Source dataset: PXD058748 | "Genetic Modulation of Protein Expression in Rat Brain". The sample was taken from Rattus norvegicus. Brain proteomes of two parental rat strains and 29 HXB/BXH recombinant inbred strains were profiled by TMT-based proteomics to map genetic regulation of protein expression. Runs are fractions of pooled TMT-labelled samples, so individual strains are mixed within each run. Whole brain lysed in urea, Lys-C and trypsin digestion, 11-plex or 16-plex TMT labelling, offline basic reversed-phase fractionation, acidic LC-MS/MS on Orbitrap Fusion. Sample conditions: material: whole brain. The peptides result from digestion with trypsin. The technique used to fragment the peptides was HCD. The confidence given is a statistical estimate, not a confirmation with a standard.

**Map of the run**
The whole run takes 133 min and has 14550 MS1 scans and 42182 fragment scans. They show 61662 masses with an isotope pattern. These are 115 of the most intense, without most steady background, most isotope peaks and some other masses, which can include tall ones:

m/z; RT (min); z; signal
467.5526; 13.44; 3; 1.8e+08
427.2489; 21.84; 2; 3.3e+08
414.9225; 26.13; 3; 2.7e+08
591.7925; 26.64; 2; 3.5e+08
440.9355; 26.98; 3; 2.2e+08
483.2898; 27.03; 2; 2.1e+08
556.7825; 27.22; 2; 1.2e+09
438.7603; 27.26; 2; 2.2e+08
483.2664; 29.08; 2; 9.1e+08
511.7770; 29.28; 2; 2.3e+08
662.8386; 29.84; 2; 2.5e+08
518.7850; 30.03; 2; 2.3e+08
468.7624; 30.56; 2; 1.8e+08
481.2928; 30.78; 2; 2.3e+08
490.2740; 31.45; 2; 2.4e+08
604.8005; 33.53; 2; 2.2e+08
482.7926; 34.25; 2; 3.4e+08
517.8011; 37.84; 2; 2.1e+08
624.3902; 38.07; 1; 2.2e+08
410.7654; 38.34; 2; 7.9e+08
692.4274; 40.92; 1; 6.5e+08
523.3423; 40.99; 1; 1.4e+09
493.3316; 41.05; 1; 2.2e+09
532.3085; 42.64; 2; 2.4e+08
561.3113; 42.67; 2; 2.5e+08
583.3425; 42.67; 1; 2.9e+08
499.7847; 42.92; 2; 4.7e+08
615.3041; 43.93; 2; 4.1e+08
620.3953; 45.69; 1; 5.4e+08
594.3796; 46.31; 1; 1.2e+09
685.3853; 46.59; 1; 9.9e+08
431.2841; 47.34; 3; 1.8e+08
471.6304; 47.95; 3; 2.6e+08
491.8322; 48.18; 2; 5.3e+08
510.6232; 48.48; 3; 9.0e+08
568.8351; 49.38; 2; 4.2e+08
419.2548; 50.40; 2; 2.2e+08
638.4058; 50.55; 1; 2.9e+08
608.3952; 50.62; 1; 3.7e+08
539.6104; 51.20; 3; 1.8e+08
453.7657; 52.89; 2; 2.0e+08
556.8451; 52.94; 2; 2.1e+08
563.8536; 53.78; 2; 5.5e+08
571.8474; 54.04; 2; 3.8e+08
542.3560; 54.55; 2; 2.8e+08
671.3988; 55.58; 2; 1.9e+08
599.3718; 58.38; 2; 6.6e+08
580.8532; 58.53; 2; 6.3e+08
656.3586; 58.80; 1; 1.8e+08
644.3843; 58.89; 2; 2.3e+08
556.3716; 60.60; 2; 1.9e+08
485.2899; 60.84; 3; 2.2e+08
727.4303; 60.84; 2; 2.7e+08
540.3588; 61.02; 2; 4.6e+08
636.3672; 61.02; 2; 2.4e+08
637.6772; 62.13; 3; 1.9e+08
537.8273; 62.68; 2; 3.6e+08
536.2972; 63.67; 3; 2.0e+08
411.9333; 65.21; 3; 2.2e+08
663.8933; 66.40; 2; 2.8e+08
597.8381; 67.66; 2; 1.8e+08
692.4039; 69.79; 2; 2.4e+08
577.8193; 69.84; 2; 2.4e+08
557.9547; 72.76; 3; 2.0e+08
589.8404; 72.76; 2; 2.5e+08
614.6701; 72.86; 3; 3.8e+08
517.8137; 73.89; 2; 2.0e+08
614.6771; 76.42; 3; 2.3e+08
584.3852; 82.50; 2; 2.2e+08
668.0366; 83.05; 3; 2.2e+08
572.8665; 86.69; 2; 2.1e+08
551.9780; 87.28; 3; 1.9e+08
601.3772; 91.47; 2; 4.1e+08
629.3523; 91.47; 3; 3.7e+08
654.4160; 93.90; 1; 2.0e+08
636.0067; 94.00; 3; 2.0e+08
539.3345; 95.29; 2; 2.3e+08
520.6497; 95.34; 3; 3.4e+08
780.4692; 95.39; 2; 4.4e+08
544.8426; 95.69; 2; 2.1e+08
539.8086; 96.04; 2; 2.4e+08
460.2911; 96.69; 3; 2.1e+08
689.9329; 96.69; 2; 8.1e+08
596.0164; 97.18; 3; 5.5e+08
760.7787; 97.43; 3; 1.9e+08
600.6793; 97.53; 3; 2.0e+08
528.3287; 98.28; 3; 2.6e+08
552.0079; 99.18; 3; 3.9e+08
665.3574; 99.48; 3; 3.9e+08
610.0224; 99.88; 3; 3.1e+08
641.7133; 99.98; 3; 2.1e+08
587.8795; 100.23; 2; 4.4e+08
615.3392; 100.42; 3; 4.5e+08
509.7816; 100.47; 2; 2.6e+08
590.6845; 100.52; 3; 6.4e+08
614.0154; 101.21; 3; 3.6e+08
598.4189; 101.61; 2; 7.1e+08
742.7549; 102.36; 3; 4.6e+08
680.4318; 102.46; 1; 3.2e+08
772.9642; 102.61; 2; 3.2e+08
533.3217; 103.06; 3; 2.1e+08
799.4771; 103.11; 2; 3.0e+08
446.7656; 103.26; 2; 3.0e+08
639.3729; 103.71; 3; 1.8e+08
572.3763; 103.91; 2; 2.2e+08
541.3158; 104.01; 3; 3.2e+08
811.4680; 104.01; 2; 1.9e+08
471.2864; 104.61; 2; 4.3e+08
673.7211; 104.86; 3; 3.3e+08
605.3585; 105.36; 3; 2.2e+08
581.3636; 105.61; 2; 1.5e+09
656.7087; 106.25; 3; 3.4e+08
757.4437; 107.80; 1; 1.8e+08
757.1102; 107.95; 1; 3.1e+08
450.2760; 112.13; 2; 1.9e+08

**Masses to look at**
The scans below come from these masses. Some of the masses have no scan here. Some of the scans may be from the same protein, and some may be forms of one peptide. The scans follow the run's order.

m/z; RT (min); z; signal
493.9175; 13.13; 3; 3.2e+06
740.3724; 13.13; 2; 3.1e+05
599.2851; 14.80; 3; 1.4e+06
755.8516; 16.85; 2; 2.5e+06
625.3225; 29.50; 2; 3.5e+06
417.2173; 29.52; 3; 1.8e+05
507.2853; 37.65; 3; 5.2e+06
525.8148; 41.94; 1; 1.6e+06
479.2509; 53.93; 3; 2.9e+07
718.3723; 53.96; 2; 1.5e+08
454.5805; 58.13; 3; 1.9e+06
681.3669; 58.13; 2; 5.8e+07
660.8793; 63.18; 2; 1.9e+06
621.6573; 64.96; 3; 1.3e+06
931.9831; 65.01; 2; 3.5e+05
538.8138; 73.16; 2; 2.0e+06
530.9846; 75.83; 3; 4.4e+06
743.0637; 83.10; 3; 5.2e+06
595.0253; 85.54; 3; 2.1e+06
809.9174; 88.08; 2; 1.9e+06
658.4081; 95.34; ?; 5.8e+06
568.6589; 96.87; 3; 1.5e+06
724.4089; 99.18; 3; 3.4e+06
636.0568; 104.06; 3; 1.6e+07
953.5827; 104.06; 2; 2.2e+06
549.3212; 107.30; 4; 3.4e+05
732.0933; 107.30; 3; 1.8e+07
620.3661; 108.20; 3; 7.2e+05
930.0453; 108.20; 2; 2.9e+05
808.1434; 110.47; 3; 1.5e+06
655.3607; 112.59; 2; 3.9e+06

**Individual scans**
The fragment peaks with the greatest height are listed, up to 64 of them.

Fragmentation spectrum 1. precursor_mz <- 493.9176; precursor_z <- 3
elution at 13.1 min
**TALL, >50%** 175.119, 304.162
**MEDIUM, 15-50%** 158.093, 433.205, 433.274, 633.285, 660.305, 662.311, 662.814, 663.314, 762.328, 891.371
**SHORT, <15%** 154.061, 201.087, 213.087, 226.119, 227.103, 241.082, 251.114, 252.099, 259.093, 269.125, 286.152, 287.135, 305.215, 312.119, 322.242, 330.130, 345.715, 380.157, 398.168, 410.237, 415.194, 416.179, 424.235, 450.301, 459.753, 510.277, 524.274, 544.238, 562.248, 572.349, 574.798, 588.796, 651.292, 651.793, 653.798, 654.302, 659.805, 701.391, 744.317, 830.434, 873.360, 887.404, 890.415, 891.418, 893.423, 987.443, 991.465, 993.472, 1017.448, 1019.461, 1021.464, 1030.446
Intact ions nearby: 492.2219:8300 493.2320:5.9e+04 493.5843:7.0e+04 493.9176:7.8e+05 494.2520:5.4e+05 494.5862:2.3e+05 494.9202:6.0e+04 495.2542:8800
Candidates:
* (tmtpro)-QREEAEEER 99%
Labelled peaks: y1+ 175.119, y2+ 304.162, y5+ 633.285, y1-NH3+ 158.093, y7+ 891.371, y3+ 433.205, y6+ 762.328, b1+ 433.274, b6++ 524.274, y4+ 562.248, y2-NH3+ 287.135, y8-NH3+ 1030.446, int EE-H2O 241.082, b2-NH3+ 572.349, y7-H2O+ 873.360, y6-H2O+ 744.317, cleaved tag 305.215, int EE 259.093, b7++ 588.796, int EA 201.087, b3-NH3+ 701.391, b4++ 424.235, y4-H2O+ 544.238, b5++ 459.753, y3-H2O+ 415.194, y2-H2O+ 286.152, int EEA-H2O 312.119, b4-NH3+ 830.434, y3-NH3+ 416.179, int EEA 330.130

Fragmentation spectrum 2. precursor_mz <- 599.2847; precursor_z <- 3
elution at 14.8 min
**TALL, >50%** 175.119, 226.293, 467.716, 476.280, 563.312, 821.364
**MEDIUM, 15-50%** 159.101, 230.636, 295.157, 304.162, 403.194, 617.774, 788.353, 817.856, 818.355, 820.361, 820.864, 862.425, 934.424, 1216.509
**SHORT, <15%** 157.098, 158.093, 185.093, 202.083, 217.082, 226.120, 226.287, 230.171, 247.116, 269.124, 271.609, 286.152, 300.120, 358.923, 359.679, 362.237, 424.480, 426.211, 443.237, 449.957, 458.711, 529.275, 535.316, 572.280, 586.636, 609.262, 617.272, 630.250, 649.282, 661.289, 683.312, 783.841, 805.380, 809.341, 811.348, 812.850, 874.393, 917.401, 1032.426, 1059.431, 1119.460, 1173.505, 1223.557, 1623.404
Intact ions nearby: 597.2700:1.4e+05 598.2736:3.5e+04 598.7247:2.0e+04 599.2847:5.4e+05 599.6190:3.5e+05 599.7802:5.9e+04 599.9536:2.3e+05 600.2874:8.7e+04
Candidates:
* (tmtpro)-GNSPSDESEERER 99%
Labelled peaks: y1+ 175.119, y7++ 467.716, b3+ 563.312, b2+ 476.280, y10-NH3+ 1216.509, y6++ 403.194, y6-NH3+ 788.353, y3++ 230.636, y4++ 295.157, y7+ 934.424, y2+ 304.162, b6+ 862.425, y2-H2O+ 286.152, y10++ 617.272, int PSD 300.120, y9-NH3+ 1119.460, a3+ 535.316, y7-H2O++ 458.711, b1+ 362.237, y7-NH3+ 917.401, y4-NH3+ 572.280, y8-NH3+ 1032.426, y3-NH3+ 443.237, int SP-CO 157.098, int NS 202.083, int ES 217.082, y1-NH3+ 158.093, y5++ 359.679, int SP 185.093, y6+ 805.380

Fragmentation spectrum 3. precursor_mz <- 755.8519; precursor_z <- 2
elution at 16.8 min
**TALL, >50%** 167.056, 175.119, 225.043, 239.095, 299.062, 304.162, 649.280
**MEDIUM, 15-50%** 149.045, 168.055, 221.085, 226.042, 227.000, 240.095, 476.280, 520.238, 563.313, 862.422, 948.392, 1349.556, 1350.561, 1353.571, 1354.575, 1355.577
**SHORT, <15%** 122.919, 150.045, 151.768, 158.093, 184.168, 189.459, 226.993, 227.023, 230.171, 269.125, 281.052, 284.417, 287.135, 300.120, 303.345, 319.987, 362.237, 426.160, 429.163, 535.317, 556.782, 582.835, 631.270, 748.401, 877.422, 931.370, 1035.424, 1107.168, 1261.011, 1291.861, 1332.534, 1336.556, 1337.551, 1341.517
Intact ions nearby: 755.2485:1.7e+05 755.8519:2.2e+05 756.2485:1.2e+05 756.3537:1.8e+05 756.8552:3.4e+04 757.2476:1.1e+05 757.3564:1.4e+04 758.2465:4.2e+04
Relative to scan 2, the neutral mass is about 285.14 Da lighter. The peaks in common include that scan's b1+, b2+, b3+, b6+, y1+ and y2+. Shifted by that mass: scan 2's y6+ to 520.238 (y4+ here), y7+ to 649.280 (y5+ here).
Candidates:
* (tmtpro)-GNSPSDESEER 99%
Labelled peaks: y5+ 649.280, y1+ 175.119, y2+ 304.162, y4+ 520.238, b3+ 563.313, b2+ 476.280, b6+ 862.422, y8+ 948.392, y5-H2O+ 631.270, y1-NH3+ 158.093, y2-NH3+ 287.135, int PSD 300.120, int PSDE 429.163, y9+ 1035.424, a3+ 535.317, b1+ 362.237, y8-NH3+ 931.370

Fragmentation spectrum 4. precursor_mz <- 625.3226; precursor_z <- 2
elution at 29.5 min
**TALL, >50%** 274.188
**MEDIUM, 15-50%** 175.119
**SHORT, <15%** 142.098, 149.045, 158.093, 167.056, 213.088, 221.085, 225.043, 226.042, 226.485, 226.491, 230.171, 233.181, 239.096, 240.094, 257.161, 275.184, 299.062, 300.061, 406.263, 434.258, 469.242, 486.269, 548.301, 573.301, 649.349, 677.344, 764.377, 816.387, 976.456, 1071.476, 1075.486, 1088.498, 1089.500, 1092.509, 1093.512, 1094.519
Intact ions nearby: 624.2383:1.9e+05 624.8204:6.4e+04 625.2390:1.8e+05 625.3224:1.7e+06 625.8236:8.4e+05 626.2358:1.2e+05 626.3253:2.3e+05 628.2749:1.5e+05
Candidates:
* (tmtpro)-ENESPDVR 99%
Labelled peaks: y2+ 274.188, y1+ 175.119, b6+ 976.456, y5+ 573.301, b3+ 677.344, y2-NH3+ 257.161, b1+ 434.258, b4+ 764.377, y4-NH3+ 469.242, y1-NH3+ 158.093, int PD 213.088, y7+ 816.387, b2+ 548.301, y4+ 486.269, a3+ 649.349, a1+ 406.263

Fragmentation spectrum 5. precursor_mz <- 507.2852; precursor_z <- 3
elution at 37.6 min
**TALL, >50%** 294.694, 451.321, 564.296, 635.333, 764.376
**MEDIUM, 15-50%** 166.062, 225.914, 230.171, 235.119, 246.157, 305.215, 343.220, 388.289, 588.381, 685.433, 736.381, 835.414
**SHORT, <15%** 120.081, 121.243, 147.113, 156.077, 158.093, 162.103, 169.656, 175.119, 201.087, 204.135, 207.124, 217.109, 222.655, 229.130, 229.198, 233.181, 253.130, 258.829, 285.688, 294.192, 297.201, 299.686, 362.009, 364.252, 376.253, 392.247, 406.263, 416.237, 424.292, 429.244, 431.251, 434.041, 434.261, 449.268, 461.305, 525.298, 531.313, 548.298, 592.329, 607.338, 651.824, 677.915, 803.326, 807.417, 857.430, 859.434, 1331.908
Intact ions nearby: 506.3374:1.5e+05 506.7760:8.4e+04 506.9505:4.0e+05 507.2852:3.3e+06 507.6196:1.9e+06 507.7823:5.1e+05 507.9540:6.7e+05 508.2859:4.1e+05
Candidates:
* (tmtpro)-SGDAEAPHK(tmtpro) 99%
Labelled peaks: y1+ 451.321, b3+ 564.296, y2++ 294.694, b5+ 764.376, b4+ 635.333, y2+ 588.381, int PH 235.119, b6+ 835.414, y3+ 685.433, cleaved tag 305.215, a5+ 736.381, y3++ 343.220, int PH-CO 207.124, b1+ 392.247, b2+ 449.268, a4+ 607.338, int AE 201.087, a6+ 807.417, a1+ 364.252

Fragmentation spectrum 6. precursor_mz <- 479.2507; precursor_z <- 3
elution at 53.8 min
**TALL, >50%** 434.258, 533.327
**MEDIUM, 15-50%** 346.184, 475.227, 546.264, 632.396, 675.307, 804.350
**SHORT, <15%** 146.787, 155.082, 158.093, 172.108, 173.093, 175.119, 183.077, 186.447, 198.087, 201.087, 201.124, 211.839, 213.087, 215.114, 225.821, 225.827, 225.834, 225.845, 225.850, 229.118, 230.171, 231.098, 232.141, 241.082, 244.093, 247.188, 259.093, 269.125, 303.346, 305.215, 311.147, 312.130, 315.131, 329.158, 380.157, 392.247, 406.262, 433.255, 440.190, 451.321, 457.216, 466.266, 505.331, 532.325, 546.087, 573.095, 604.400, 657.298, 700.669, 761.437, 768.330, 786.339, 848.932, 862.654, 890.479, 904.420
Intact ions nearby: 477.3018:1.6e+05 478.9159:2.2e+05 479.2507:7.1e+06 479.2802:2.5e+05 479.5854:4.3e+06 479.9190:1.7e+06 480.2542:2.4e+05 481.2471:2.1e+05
Candidates:
* (tmtpro)-EVVEEAENGR 99%
Labelled peaks: b1+ 434.258, b2+ 533.327, y5+ 546.264, b3+ 632.396, y3+ 346.184, y6+ 675.307, y7+ 804.350, y4+ 475.227, a2+ 505.331, y1+ 175.119, a1+ 406.262, y3-NH3+ 329.158, y1-NH3+ 158.093, b4+ 761.437, y2+ 232.141, y7-H2O+ 786.339, int EE-H2O 241.082, int EA 201.087, cleaved tag 305.215, a3+ 604.400, y4-H2O+ 457.216, y6-H2O+ 657.298, int EA-CO 173.093, int EE 259.093, int EA-H2O 183.077, int EE-CO 231.098, y2-NH3+ 215.114, b5+ 890.479, int VE-CO 201.124, int VE 229.118, int EN 244.093, int AEN 315.131

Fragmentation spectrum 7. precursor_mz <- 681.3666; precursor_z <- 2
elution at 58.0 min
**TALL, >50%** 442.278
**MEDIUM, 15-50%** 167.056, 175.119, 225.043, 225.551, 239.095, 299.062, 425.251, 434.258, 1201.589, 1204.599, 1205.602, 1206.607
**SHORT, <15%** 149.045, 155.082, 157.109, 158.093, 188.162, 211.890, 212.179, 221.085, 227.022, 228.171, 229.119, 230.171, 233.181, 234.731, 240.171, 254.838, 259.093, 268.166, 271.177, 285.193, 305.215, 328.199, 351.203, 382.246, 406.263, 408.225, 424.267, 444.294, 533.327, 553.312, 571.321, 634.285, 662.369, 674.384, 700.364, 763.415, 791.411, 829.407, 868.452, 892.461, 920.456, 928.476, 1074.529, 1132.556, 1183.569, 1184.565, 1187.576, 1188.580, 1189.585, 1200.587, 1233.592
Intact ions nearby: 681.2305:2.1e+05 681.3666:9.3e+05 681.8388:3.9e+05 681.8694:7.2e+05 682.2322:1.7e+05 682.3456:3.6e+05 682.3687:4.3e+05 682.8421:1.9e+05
Candidates:
* (tmtpro)-EVEEEPGLR 99%
Labelled peaks: y4+ 442.278, y1+ 175.119, y4-NH3+ 425.251, b1+ 434.258, y6+ 700.364, y5+ 571.321, b5+ 920.456, int PG 155.082, b4+ 791.411, y8+ 928.476, b3+ 662.369, int PGL 268.166, b2+ 533.327, y1-NH3+ 158.093, y7+ 829.407, a4+ 763.415, int EE 259.093, cleaved tag 305.215, a1+ 406.263, y2-NH3+ 271.177, y5-H2O+ 553.312, y1-H2O+ 157.109, b7+ 1074.529, y3-NH3+ 328.199, a5+ 892.461, y4-H2O+ 424.267, int VE 229.119

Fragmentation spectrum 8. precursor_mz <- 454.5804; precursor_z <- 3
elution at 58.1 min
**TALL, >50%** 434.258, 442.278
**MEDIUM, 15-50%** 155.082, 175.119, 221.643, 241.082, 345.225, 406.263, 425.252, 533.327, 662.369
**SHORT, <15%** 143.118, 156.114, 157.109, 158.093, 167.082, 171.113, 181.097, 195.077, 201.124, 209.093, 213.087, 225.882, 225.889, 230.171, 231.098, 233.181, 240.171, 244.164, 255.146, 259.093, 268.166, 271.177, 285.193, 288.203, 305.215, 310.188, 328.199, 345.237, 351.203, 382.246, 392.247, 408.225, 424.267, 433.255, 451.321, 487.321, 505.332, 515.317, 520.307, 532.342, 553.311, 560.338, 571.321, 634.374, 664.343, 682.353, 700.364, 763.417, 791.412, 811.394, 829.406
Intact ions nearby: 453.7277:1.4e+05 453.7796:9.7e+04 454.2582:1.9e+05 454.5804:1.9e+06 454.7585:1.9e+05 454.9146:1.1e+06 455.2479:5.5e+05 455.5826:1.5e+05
The same neutral mass as scan 7, at another charge and at about the same time. Shared peaks include that scan's b2+, b3+, b4+, y1+, y4+, y5+, y6+ and y7+.
Candidates:
* (tmtpro)-EVEEEPGLR 99%
Labelled peaks: y4+ 442.278, b1+ 434.258, b2+ 533.327, y1+ 175.119, b3+ 662.369, y3+ 345.225, y4-NH3+ 425.252, a1+ 406.263, int PG 155.082, int EE-H2O 241.082, y4++ 221.643, a2+ 505.332, b4+ 791.412, y1-NH3+ 158.093, cleaved tag 305.215, y6+ 700.364, y5-H2O+ 553.311, int GL-CO 143.118, y5+ 571.321, int PGL 268.166, a3+ 634.374, y3-NH3+ 328.199, int EE 259.093, y2+ 288.203, y2-NH3+ 271.177, int EE-CO 231.098, a4+ 763.417, int GL 171.113, b2-H2O+ 515.317, y6-H2O+ 682.353, y4-H2O+ 424.267, y7+ 829.406, y7-H2O+ 811.394, y1-H2O+ 157.109

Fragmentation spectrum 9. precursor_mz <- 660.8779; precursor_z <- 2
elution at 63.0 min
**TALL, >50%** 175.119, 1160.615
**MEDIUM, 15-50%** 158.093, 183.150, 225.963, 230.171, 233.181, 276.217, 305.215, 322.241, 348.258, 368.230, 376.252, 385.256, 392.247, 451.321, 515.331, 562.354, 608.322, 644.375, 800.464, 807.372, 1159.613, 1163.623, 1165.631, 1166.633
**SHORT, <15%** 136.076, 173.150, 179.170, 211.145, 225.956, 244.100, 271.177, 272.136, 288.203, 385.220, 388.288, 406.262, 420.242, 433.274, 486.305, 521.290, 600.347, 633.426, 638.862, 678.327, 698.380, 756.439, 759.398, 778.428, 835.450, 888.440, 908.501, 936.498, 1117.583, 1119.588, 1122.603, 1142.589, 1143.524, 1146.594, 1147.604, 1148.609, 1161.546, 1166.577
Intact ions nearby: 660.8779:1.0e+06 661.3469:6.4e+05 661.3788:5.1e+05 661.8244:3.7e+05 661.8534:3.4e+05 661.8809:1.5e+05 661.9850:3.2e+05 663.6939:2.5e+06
Candidates:
* (tmtpro)-SESIGGTPIR 99%
Labelled peaks: y1+ 175.119, y3-NH3+ 368.230, cleaved tag 305.215, y8+ 800.464, y3+ 385.256, b1+ 392.247, b3+ 608.322, y1-NH3+ 158.093, b6+ 835.450, y2-NH3+ 271.177, b7+ 936.498, b2+ 521.290, y6+ 600.347, y2+ 288.203, a7+ 908.501, y4+ 486.305, b5+ 778.428

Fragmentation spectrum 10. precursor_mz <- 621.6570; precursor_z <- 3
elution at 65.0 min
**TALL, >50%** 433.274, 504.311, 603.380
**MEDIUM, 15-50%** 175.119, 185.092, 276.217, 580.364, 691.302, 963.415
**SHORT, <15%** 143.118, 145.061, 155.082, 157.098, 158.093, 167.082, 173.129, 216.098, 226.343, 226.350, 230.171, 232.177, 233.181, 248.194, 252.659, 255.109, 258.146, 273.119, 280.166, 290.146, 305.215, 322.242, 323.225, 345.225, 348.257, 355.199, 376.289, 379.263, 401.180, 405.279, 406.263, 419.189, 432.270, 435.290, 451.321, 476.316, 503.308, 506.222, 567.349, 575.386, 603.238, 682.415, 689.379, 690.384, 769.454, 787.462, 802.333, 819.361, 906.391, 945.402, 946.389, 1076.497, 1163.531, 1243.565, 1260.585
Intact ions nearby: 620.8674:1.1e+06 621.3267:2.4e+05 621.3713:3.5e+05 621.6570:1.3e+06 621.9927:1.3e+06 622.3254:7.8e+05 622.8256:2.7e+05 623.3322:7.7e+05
Candidates:
* (tmtpro)-QAVPSIGSQANSEDR 99%
Labelled peaks: b2+ 504.311, b1+ 433.274, b3+ 603.380, y1+ 175.119, y9+ 963.415, int PS 185.092, y6+ 691.302, int PS-H2O 167.082, int PS-CO 157.098, a2+ 476.316, cleaved tag 305.215, a3+ 575.386, y2+ 290.146, y12+ 1260.585, a1+ 405.279, b5-H2O+ 769.454, y11+ 1163.531, y5-NH3+ 603.238, b5+ 787.462, y2-NH3+ 273.119, y10+ 1076.497, y8+ 906.391, y4+ 506.222, y1-NH3+ 158.093, y7+ 819.361, b4-H2O+ 682.415, int SQ 216.098, y9-NH3+ 946.389, y12-NH3+ 1243.565, y3-H2O+ 401.180, y9-H2O+ 945.402, y7-NH3+ 802.333, int GS 145.061, y3+ 419.189, int SIG 258.146, int AVPS 355.199

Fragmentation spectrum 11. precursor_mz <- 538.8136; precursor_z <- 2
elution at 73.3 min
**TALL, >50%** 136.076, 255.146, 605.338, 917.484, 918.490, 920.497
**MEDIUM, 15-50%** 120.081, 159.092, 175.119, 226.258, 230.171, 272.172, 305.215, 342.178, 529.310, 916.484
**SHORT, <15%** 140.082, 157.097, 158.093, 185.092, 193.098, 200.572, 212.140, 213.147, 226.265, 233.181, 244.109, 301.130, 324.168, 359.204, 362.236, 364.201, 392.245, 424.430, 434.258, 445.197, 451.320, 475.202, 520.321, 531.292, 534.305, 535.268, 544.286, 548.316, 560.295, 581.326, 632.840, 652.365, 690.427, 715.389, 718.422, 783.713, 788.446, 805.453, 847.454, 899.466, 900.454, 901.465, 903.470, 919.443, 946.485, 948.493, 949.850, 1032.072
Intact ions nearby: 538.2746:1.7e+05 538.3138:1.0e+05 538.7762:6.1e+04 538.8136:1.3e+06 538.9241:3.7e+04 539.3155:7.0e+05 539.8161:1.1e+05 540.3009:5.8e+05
Candidates:
* (tmtpro)-GWGISPR 75%
* (tmtpro)-GWGLSPR 20%
The sequence fits with Ile and with Leu.
Labelled peaks for the first candidate: y2-NH3+ 255.146, b3+ 605.338, y2+ 272.172, y1+ 175.119, y3-NH3+ 342.178, cleaved tag 305.215, Imm-W 159.092, y5+ 529.310, a4+ 690.427, b1+ 362.236, y3+ 359.204, b4+ 718.422, y1-NH3+ 158.093, b5+ 805.453, a2+ 520.321, b2+ 548.316, y6+ 715.389

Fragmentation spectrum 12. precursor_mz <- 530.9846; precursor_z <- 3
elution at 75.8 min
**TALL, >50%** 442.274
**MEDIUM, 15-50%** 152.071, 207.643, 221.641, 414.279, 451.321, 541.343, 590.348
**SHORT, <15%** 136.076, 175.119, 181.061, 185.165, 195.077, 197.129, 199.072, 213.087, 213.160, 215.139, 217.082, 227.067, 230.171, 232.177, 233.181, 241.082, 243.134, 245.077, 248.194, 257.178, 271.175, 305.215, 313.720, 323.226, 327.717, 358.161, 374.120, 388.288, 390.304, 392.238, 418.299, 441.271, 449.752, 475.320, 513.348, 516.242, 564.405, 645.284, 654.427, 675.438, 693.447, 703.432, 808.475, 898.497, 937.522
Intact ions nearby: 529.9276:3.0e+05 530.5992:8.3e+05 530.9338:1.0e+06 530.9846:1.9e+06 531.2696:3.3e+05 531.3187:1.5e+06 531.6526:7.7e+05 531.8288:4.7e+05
Candidates:
* (tmtpro)-HVIEDEIK(tmtpro) 99%
Labelled peaks: b1+ 442.274, y1+ 451.321, b2+ 541.343, b1++ 221.641, a1+ 414.279, cleaved tag 305.215, b2++ 271.175, y2+ 564.405, b5++ 449.752, a2+ 513.348, int IE-CO 215.139, int ED 245.077, int ED-H2O 227.067, int VI-CO 185.165, y3+ 693.447, y4+ 808.475, b3++ 327.717, y5+ 937.522, b3+ 654.427, y3-H2O+ 675.438, int IE 243.134, b5+ 898.497, int ED-CO 217.082, int IED 358.161, b4++ 392.238, int VI 213.160, int EDE 374.120

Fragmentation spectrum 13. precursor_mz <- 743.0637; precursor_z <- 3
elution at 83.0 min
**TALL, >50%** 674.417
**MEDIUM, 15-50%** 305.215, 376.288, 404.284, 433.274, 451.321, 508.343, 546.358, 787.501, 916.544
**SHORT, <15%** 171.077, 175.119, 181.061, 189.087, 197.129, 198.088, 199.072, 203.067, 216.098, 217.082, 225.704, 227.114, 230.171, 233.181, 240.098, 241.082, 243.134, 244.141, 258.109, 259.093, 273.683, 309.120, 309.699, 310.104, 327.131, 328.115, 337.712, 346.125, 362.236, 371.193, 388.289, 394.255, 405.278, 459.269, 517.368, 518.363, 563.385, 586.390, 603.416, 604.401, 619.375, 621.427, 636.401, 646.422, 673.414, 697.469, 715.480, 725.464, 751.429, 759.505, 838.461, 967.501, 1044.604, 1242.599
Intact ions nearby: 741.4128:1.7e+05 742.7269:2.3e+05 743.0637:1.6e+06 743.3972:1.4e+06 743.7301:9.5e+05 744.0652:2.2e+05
Candidates:
* (tmtpro)-GALQIEQSEESDQGK(tmtpro) 99%
Labelled peaks: b4+ 674.417, y2+ 508.343, b3+ 546.358, b2+ 433.274, b5+ 787.501, b6+ 916.544, cleaved tag 305.215, y1+ 451.321, y3-NH3+ 619.375, int SE 217.082, y5+ 838.461, y3+ 636.401, int SE-H2O 199.072, int EQ-H2O 240.098, y4+ 751.429, a4+ 646.422, int EE-H2O 241.082, b1+ 362.236, int IE 243.134, int SEE-H2O 328.115, int QS-H2O 198.088, a5+ 759.505, int EE 259.093, int SE-CO 189.087, a3+ 518.363, int SEE 346.125, int EQ 258.109, b7+ 1044.604, int QS 216.098, y6+ 967.501, a2+ 405.278, int SD 203.067, int QIE 371.193

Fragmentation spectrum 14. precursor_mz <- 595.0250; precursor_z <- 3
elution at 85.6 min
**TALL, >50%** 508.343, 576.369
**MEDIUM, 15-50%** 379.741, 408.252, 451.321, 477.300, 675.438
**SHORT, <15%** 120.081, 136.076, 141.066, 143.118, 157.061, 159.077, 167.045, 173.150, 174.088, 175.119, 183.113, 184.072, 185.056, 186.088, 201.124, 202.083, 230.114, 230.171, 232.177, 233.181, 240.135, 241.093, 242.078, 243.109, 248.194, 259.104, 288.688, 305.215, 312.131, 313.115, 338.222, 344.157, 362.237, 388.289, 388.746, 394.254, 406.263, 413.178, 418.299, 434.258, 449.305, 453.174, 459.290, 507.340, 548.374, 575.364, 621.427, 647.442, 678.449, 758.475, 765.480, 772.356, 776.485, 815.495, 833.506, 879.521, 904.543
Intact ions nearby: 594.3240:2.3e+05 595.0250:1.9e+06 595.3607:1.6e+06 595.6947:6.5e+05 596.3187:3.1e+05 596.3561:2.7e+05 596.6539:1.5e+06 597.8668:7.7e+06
Candidates:
* (tmtpro)-TAVVTGANSGIGK(tmtpro) 99%
Labelled peaks: b3+ 576.369, y2+ 508.343, b2+ 477.300, b4+ 675.438, y1+ 451.321, int NS 202.083, b1+ 406.263, y4+ 678.449, b6+ 833.506, cleaved tag 305.215, a3+ 548.374, b5+ 776.485, y3+ 621.427, int TG 159.077, b7+ 904.543, int VT-H2O 183.113, int NS-H2O 184.072, y5+ 765.480, b6-H2O+ 815.495, int NSG-H2O 241.093, a4+ 647.442, int TG-H2O 141.066, int NSG 259.104, b5-H2O+ 758.475, int TGAN 344.157, int TGA 230.114, int GAN 243.109, b2-H2O+ 459.290, int AN 186.088, a2+ 449.305, int NS-CO 174.088, y6+ 879.521, int VT 201.124

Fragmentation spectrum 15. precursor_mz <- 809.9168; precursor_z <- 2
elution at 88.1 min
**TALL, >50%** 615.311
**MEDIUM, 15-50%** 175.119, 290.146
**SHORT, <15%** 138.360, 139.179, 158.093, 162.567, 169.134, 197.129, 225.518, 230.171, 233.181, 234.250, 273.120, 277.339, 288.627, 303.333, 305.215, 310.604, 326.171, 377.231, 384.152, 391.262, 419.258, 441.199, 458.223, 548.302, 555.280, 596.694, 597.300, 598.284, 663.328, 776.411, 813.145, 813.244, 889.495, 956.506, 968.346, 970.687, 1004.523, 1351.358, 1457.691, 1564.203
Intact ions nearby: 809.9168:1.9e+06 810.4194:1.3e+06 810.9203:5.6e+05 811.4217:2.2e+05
Candidates:
* (tmtpro)-NEDIIDPVEDR 99%
Labelled peaks: y5+ 615.311, y1+ 175.119, y2+ 290.146, b3+ 663.328, b6+ 1004.523, int PV-CO 169.134, b4+ 776.411, y5-NH3+ 598.284, y8+ 956.506, y1-NH3+ 158.093, b1+ 419.258, int DPVE 441.199, int IDP 326.171, int PV 197.129, y2-NH3+ 273.120, b5+ 889.495, y5-H2O+ 597.300, cleaved tag 305.215, b2+ 548.302, a1+ 391.262

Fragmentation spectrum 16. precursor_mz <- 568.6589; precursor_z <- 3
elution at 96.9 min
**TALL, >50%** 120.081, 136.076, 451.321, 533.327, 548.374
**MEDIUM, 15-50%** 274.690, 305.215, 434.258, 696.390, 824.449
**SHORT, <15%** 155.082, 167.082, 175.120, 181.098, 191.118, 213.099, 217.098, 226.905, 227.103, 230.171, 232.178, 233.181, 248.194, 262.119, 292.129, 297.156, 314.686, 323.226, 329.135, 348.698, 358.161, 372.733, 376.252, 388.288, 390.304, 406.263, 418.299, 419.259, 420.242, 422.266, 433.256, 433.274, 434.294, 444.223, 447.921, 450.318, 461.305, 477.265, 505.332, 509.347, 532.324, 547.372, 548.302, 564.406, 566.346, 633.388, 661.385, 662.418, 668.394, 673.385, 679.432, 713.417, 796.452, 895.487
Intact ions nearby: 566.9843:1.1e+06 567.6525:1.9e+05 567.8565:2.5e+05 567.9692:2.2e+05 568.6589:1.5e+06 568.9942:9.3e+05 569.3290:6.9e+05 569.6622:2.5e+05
Candidates:
* (tmtpro)-EVYQAFNPK(tmtpro) 99%
Labelled peaks: b2+ 533.327, Imm-Y 136.076, Imm-F 120.081, y2+ 548.374, y1+ 451.321, b1+ 434.258, b3+ 696.390, cleaved tag 305.215, b4+ 824.449, y2++ 274.690, a2+ 505.332, b5+ 895.487, int YQ 292.129, int FN 262.119, a3+ 668.394, a1+ 406.263, y3+ 662.418, a4+ 796.452, y1-NH3+ 434.294

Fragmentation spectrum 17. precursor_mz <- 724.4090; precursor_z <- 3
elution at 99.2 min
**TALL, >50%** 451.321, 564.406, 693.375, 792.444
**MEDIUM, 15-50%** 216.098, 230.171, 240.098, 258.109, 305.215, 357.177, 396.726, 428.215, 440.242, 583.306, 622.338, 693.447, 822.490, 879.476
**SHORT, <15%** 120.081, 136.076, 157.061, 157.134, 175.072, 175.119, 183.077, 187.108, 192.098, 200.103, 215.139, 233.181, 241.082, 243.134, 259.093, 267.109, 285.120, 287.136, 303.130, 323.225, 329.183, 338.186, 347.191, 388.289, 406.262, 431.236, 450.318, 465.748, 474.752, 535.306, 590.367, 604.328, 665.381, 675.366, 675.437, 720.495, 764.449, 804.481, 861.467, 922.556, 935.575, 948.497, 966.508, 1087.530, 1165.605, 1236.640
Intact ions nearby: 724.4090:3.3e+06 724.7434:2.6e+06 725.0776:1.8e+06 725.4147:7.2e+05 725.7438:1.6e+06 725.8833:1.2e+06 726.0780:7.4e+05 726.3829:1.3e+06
Candidates:
* (tmtpro)-TESAVSSQAAIEELK(tmtpro) 99%
Labelled peaks: b4+ 693.375, y1+ 451.321, b5+ 792.444, y2+ 564.406, y4+ 822.490, b6+ 879.476, b3+ 622.338, y3+ 693.447, cleaved tag 305.215, int SQ 216.098, int SSQ 303.130, int SS 175.072, b2+ 535.306, b7-H2O+ 948.497, b4-H2O+ 675.366, b6-H2O+ 861.467, b3-H2O+ 604.328, y5+ 935.575, int EE 259.093, b1+ 406.262, int SS-H2O 157.061, a4+ 665.381, a5+ 764.449, int SSQ-H2O 285.120, int IE 243.134, b7+ 966.508, y4-H2O+ 804.481, int IE-CO 215.139, int SQA 287.136, b9+ 1165.605, y3-H2O+ 675.437, int QA 200.103, int EE-H2O 241.082, b10+ 1236.640, int VS 187.108

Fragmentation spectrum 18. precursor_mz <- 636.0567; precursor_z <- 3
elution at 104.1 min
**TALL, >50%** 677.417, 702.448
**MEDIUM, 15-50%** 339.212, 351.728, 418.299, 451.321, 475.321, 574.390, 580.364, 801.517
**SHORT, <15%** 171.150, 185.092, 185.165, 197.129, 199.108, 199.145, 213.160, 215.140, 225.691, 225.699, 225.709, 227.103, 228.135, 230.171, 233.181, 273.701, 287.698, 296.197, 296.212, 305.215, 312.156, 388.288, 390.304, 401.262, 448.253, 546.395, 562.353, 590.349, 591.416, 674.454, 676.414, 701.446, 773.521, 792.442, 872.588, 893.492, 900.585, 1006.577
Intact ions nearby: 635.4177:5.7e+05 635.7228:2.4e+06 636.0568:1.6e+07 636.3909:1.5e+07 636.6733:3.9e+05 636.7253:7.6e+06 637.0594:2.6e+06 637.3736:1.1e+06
Candidates:
* (tmtpro)-LGVQVVITDPEK(tmtpro) 99%
Labelled peaks: b4+ 702.448, y3+ 677.417, b3+ 574.390, b5+ 801.517, b2+ 475.321, y1+ 451.321, y2+ 580.364, y3++ 339.212, b1+ 418.299, b6+ 900.585, cleaved tag 305.215, int PE-CO 199.108, a5+ 773.521, a3+ 546.395, a4+ 674.454, int VI-CO 185.165, y4+ 792.442, y2-H2O+ 562.353, y5+ 893.492, int PE 227.103, int IT 215.140, int VI 213.160, int VV-CO 171.150, int VQ 228.135, a1+ 390.304, int IT-H2O 197.129, y6+ 1006.577, a6+ 872.588, int VV 199.145

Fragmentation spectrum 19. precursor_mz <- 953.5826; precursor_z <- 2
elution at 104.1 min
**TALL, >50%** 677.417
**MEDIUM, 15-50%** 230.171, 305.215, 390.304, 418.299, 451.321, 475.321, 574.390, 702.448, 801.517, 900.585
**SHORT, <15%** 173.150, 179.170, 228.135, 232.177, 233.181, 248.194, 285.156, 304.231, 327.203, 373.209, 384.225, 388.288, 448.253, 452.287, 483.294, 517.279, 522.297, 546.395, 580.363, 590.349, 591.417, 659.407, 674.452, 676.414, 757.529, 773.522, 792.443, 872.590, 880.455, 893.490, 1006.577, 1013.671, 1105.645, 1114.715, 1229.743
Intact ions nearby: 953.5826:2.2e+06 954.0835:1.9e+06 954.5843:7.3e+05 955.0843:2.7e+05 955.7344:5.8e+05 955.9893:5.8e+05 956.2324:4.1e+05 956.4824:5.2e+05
Same neutral mass as scan 18, at another charge and at about the same time. The peaks in common include scan 18's b5+, b6+, y1+, y2+, y3+, y4+, y5+ and y6+.
Candidates:
* (tmtpro)-LGVQVVITDPEK(tmtpro) 99%
Labelled peaks: y3+ 677.417, b4+ 702.448, b5+ 801.517, b1+ 418.299, b2+ 475.321, b3+ 574.390, b6+ 900.585, y1+ 451.321, cleaved tag 305.215, a1+ 390.304, a3+ 546.395, y5+ 893.490, b9+ 1229.743, a5+ 773.522, y4+ 792.443, y6+ 1006.577, b7+ 1013.671, int GVQ 285.156, int GVQV 384.225, a4+ 674.452, y7+ 1105.645, y2+ 580.363, int VQ 228.135, a6+ 872.590, int VQV 327.203, y3-H2O+ 659.407, b8+ 1114.715

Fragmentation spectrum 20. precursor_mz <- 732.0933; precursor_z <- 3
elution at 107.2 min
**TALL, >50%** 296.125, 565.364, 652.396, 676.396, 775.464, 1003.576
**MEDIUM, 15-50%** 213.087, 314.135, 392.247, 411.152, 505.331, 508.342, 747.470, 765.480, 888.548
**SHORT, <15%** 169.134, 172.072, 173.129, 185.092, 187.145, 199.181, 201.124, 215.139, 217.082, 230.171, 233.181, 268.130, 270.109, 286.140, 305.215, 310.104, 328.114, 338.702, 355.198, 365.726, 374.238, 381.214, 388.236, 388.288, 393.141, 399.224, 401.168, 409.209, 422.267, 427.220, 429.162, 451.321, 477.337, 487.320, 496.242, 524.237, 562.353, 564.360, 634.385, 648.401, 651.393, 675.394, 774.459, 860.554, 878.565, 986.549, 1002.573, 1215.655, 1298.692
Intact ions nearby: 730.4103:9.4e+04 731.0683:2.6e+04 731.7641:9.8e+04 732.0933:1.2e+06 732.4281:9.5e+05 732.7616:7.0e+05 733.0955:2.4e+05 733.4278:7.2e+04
Candidates:
* (tmtpro)-SLGNVIDPDTIISGGK(tmtpro) 99%
Labelled peaks: b7+ 1003.576, b4+ 676.396, y4+ 652.396, b5+ 775.464, int PDT-H2O 296.125, y3+ 565.364, b6+ 888.548, int PDT 314.135, int DP 213.087, y5+ 765.480, y2+ 508.342, b1+ 392.247, y5-H2O+ 747.470, b2+ 505.331, b3+ 562.353, y1+ 451.321, int DP-CO 185.092, cleaved tag 305.215, int DPDT 429.162, int DPD 328.114, int DT 217.082, int TI-CO 187.145, b10-H2O+ 1298.692, a4+ 648.401, int IS 201.124, int PDTI 427.220, int TI 215.139, y5-H2O++ 374.238, b7-NH3+ 986.549, a2+ 477.337, y6+ 878.565, y4-H2O+ 634.385, y6-H2O+ 860.554, int GN 172.072, b9+ 1215.655, b2-H2O+ 487.320, int IS-CO 173.129

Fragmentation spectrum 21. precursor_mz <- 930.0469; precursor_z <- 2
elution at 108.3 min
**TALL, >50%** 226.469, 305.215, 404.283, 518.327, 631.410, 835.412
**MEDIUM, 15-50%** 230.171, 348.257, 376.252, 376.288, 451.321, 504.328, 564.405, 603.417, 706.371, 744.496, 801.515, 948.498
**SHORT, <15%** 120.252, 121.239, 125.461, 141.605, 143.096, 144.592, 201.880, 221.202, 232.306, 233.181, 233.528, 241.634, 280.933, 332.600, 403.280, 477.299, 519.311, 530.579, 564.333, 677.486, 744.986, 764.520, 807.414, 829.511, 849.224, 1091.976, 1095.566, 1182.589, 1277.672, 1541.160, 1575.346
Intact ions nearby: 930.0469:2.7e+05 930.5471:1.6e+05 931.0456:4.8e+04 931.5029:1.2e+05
Candidates:
* (tmtpro)-ATNDEIFSILK(tmtpro) 99%
Labelled peaks: b5+ 835.412, cleaved tag 305.215, b1+ 376.252, y1+ 451.321, b4+ 706.371, b6+ 948.498, y6-NH3++ 504.328, y2+ 564.405, a1+ 348.257, y4+ 764.520, b2+ 477.299, b9-H2O+ 1277.672, b7+ 1095.566, a5+ 807.414, y3+ 677.486, b8+ 1182.589

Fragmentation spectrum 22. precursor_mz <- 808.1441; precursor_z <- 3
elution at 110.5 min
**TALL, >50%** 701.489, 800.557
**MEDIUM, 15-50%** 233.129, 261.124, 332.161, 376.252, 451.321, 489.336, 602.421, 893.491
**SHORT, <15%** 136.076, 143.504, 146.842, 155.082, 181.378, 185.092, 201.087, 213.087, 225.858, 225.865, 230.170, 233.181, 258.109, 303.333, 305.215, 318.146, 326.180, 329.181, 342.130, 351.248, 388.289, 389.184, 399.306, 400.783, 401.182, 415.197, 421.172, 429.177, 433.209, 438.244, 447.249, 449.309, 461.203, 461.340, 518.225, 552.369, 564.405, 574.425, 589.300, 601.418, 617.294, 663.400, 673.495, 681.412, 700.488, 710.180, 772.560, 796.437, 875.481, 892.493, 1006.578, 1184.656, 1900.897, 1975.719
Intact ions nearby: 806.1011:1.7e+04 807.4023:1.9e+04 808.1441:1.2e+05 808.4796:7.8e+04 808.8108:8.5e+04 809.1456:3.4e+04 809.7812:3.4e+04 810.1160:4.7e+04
Candidates:
* (tmtpro)-ALIVVPYAEGVIPDETK(tmtpro) 99%
Labelled peaks: b5+ 800.557, b4+ 701.489, b3+ 602.421, y5+ 893.491, b2+ 489.336, int PY 261.124, int PY-CO 233.129, int PYA 332.161, y1+ 451.321, b1+ 376.252, y4+ 796.437, y2+ 552.369, y3+ 681.412, int PYAE 461.203, int AEG 258.109, cleaved tag 305.215, int PYAEG 518.225, int PD 213.087, int PD-CO 185.092, y6+ 1006.578, a5+ 772.560, a3+ 574.425, int AE 201.087, Imm-Y 136.076, y5++ 447.249, y5-H2O+ 875.481, a4+ 673.495, a2+ 461.340, int PDE 342.130, y5-H2O++ 438.244, int YAEG 421.172, int PYAEGV 617.294, y3-H2O+ 663.400

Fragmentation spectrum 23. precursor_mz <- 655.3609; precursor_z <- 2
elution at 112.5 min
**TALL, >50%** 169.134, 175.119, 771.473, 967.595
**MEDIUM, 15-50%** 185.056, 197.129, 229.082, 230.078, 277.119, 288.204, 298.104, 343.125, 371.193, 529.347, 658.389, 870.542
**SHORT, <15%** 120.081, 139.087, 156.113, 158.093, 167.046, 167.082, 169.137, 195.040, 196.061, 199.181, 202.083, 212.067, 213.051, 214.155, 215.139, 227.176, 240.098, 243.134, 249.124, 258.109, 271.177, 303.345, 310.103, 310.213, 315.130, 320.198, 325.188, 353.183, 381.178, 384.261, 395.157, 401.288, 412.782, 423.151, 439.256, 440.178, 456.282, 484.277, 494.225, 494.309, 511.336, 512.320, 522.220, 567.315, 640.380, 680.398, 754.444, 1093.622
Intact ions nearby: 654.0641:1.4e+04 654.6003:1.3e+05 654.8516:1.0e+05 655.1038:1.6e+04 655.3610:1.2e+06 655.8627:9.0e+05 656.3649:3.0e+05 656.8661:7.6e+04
Candidates:
* (ac)-ADNPVLEQLLR 99%
Labelled peaks: y6+ 771.473, y8+ 967.595, y1+ 175.119, int PV-CO 169.134, y5+ 658.389, y7+ 870.542, int DN 230.078, y4+ 529.347, int PV 197.129, b3+ 343.125, int LEQ 371.193, b2+ 229.082, y2+ 288.204, y2-NH3+ 271.177, y5-H2O+ 640.380, int EQ 258.109, b5-NH3+ 522.220, int LEQL 484.277, int PVLE 439.256, y3+ 401.288, int PVLEQ 567.315, y4-NH3+ 512.320, y1-NH3+ 158.093, int LEQ-H2O 353.183, b4+ 440.178, int LE 243.134, y3-NH3+ 384.261, int DN-CO 202.083, int EQ-H2O 240.098, int PVL 310.213, a3+ 315.130, int LL 227.176, b4-NH3+ 423.151, int LL-CO 199.181, y6-NH3+ 754.444, int LE-CO 215.139, int PVLEQL 680.398, y4-H2O+ 511.336

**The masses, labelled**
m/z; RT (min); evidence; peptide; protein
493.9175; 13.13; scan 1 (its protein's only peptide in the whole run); (tmtpro)-QREEAEEER; Fam171b (rests on one peptide)
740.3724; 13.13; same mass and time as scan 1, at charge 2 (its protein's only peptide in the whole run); (tmtpro)-QREEAEEER; Fam171b (rests on one peptide)
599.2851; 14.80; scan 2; (tmtpro)-GNSPSDESEERER; Astn1
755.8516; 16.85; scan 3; (tmtpro)-GNSPSDESEER; Astn1
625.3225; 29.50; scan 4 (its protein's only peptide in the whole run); (tmtpro)-ENESPDVR; Thoc1 (rests on one peptide)
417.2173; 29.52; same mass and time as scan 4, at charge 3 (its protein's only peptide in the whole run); (tmtpro)-ENESPDVR; Thoc1 (rests on one peptide)
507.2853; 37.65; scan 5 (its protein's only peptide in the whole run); (tmtpro)-SGDAEAPHK(tmtpro); Bag3 (rests on one peptide)
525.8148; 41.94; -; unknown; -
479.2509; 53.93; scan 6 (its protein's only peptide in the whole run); (tmtpro)-EVVEEAENGR; Ptma (rests on one peptide)
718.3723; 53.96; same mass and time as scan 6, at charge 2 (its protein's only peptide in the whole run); (tmtpro)-EVVEEAENGR; Ptma (rests on one peptide)
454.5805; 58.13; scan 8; (tmtpro)-EVEEEPGLR; Hyou1
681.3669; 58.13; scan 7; (tmtpro)-EVEEEPGLR; Hyou1
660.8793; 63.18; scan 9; (tmtpro)-SESIGGTPIR; Ptprd
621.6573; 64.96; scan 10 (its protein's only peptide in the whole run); (tmtpro)-QAVPSIGSQANSEDR; Cdkn1b (rests on one peptide)
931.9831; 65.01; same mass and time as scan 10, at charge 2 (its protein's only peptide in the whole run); (tmtpro)-QAVPSIGSQANSEDR; Cdkn1b (rests on one peptide)
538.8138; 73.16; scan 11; (tmtpro)-GWGISPR (I or L uncertain); Ppp2ca (or a close relative)
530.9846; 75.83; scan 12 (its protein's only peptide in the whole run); (tmtpro)-HVIEDEIK(tmtpro); Apc (rests on one peptide)
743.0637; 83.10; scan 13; (tmtpro)-GALQIEQSEESDQGK(tmtpro); Ptprd
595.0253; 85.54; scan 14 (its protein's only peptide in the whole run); (tmtpro)-TAVVTGANSGIGK(tmtpro); Dhrs13 (rests on one peptide)
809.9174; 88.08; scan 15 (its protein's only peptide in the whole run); (tmtpro)-NEDIIDPVEDR; Unc5c (rests on one peptide)
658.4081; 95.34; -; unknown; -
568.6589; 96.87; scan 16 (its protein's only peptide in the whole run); (tmtpro)-EVYQAFNPK(tmtpro); Hdac8 (rests on one peptide)
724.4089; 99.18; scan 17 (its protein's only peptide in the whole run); (tmtpro)-TESAVSSQAAIEELK(tmtpro); Sh3kbp1 (rests on one peptide)
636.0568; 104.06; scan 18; (tmtpro)-LGVQVVITDPEK(tmtpro); Tcp1
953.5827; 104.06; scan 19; (tmtpro)-LGVQVVITDPEK(tmtpro); Tcp1
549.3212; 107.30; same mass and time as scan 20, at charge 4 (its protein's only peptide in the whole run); (tmtpro)-SLGNVIDPDTIISGGK(tmtpro); Iars2 (rests on one peptide)
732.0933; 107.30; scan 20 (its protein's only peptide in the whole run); (tmtpro)-SLGNVIDPDTIISGGK(tmtpro); Iars2 (rests on one peptide)
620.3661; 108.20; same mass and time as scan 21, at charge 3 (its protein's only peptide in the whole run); (tmtpro)-ATNDEIFSILK(tmtpro); Ncbp1 (rests on one peptide)
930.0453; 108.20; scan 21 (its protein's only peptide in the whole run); (tmtpro)-ATNDEIFSILK(tmtpro); Ncbp1 (rests on one peptide)
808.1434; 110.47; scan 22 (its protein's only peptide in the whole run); (tmtpro)-ALIVVPYAEGVIPDETK(tmtpro); Srsf11 (rests on one peptide)
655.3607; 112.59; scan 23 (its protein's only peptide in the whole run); (ac)-ADNPVLEQLLR; Farsa (rests on one peptide)

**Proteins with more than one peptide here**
- Scans 2 and 3: 2 peptides of RCG46046 (Astn1, A6ID38). These scans cover residues 899-911 of its 1302 residues.
- Scans 9 and 13: 2 peptides of protein-tyrosine-phosphatase (Ptprd, A0A8I6AEM0). These scans cover residues 187-211 of its 1923 residues.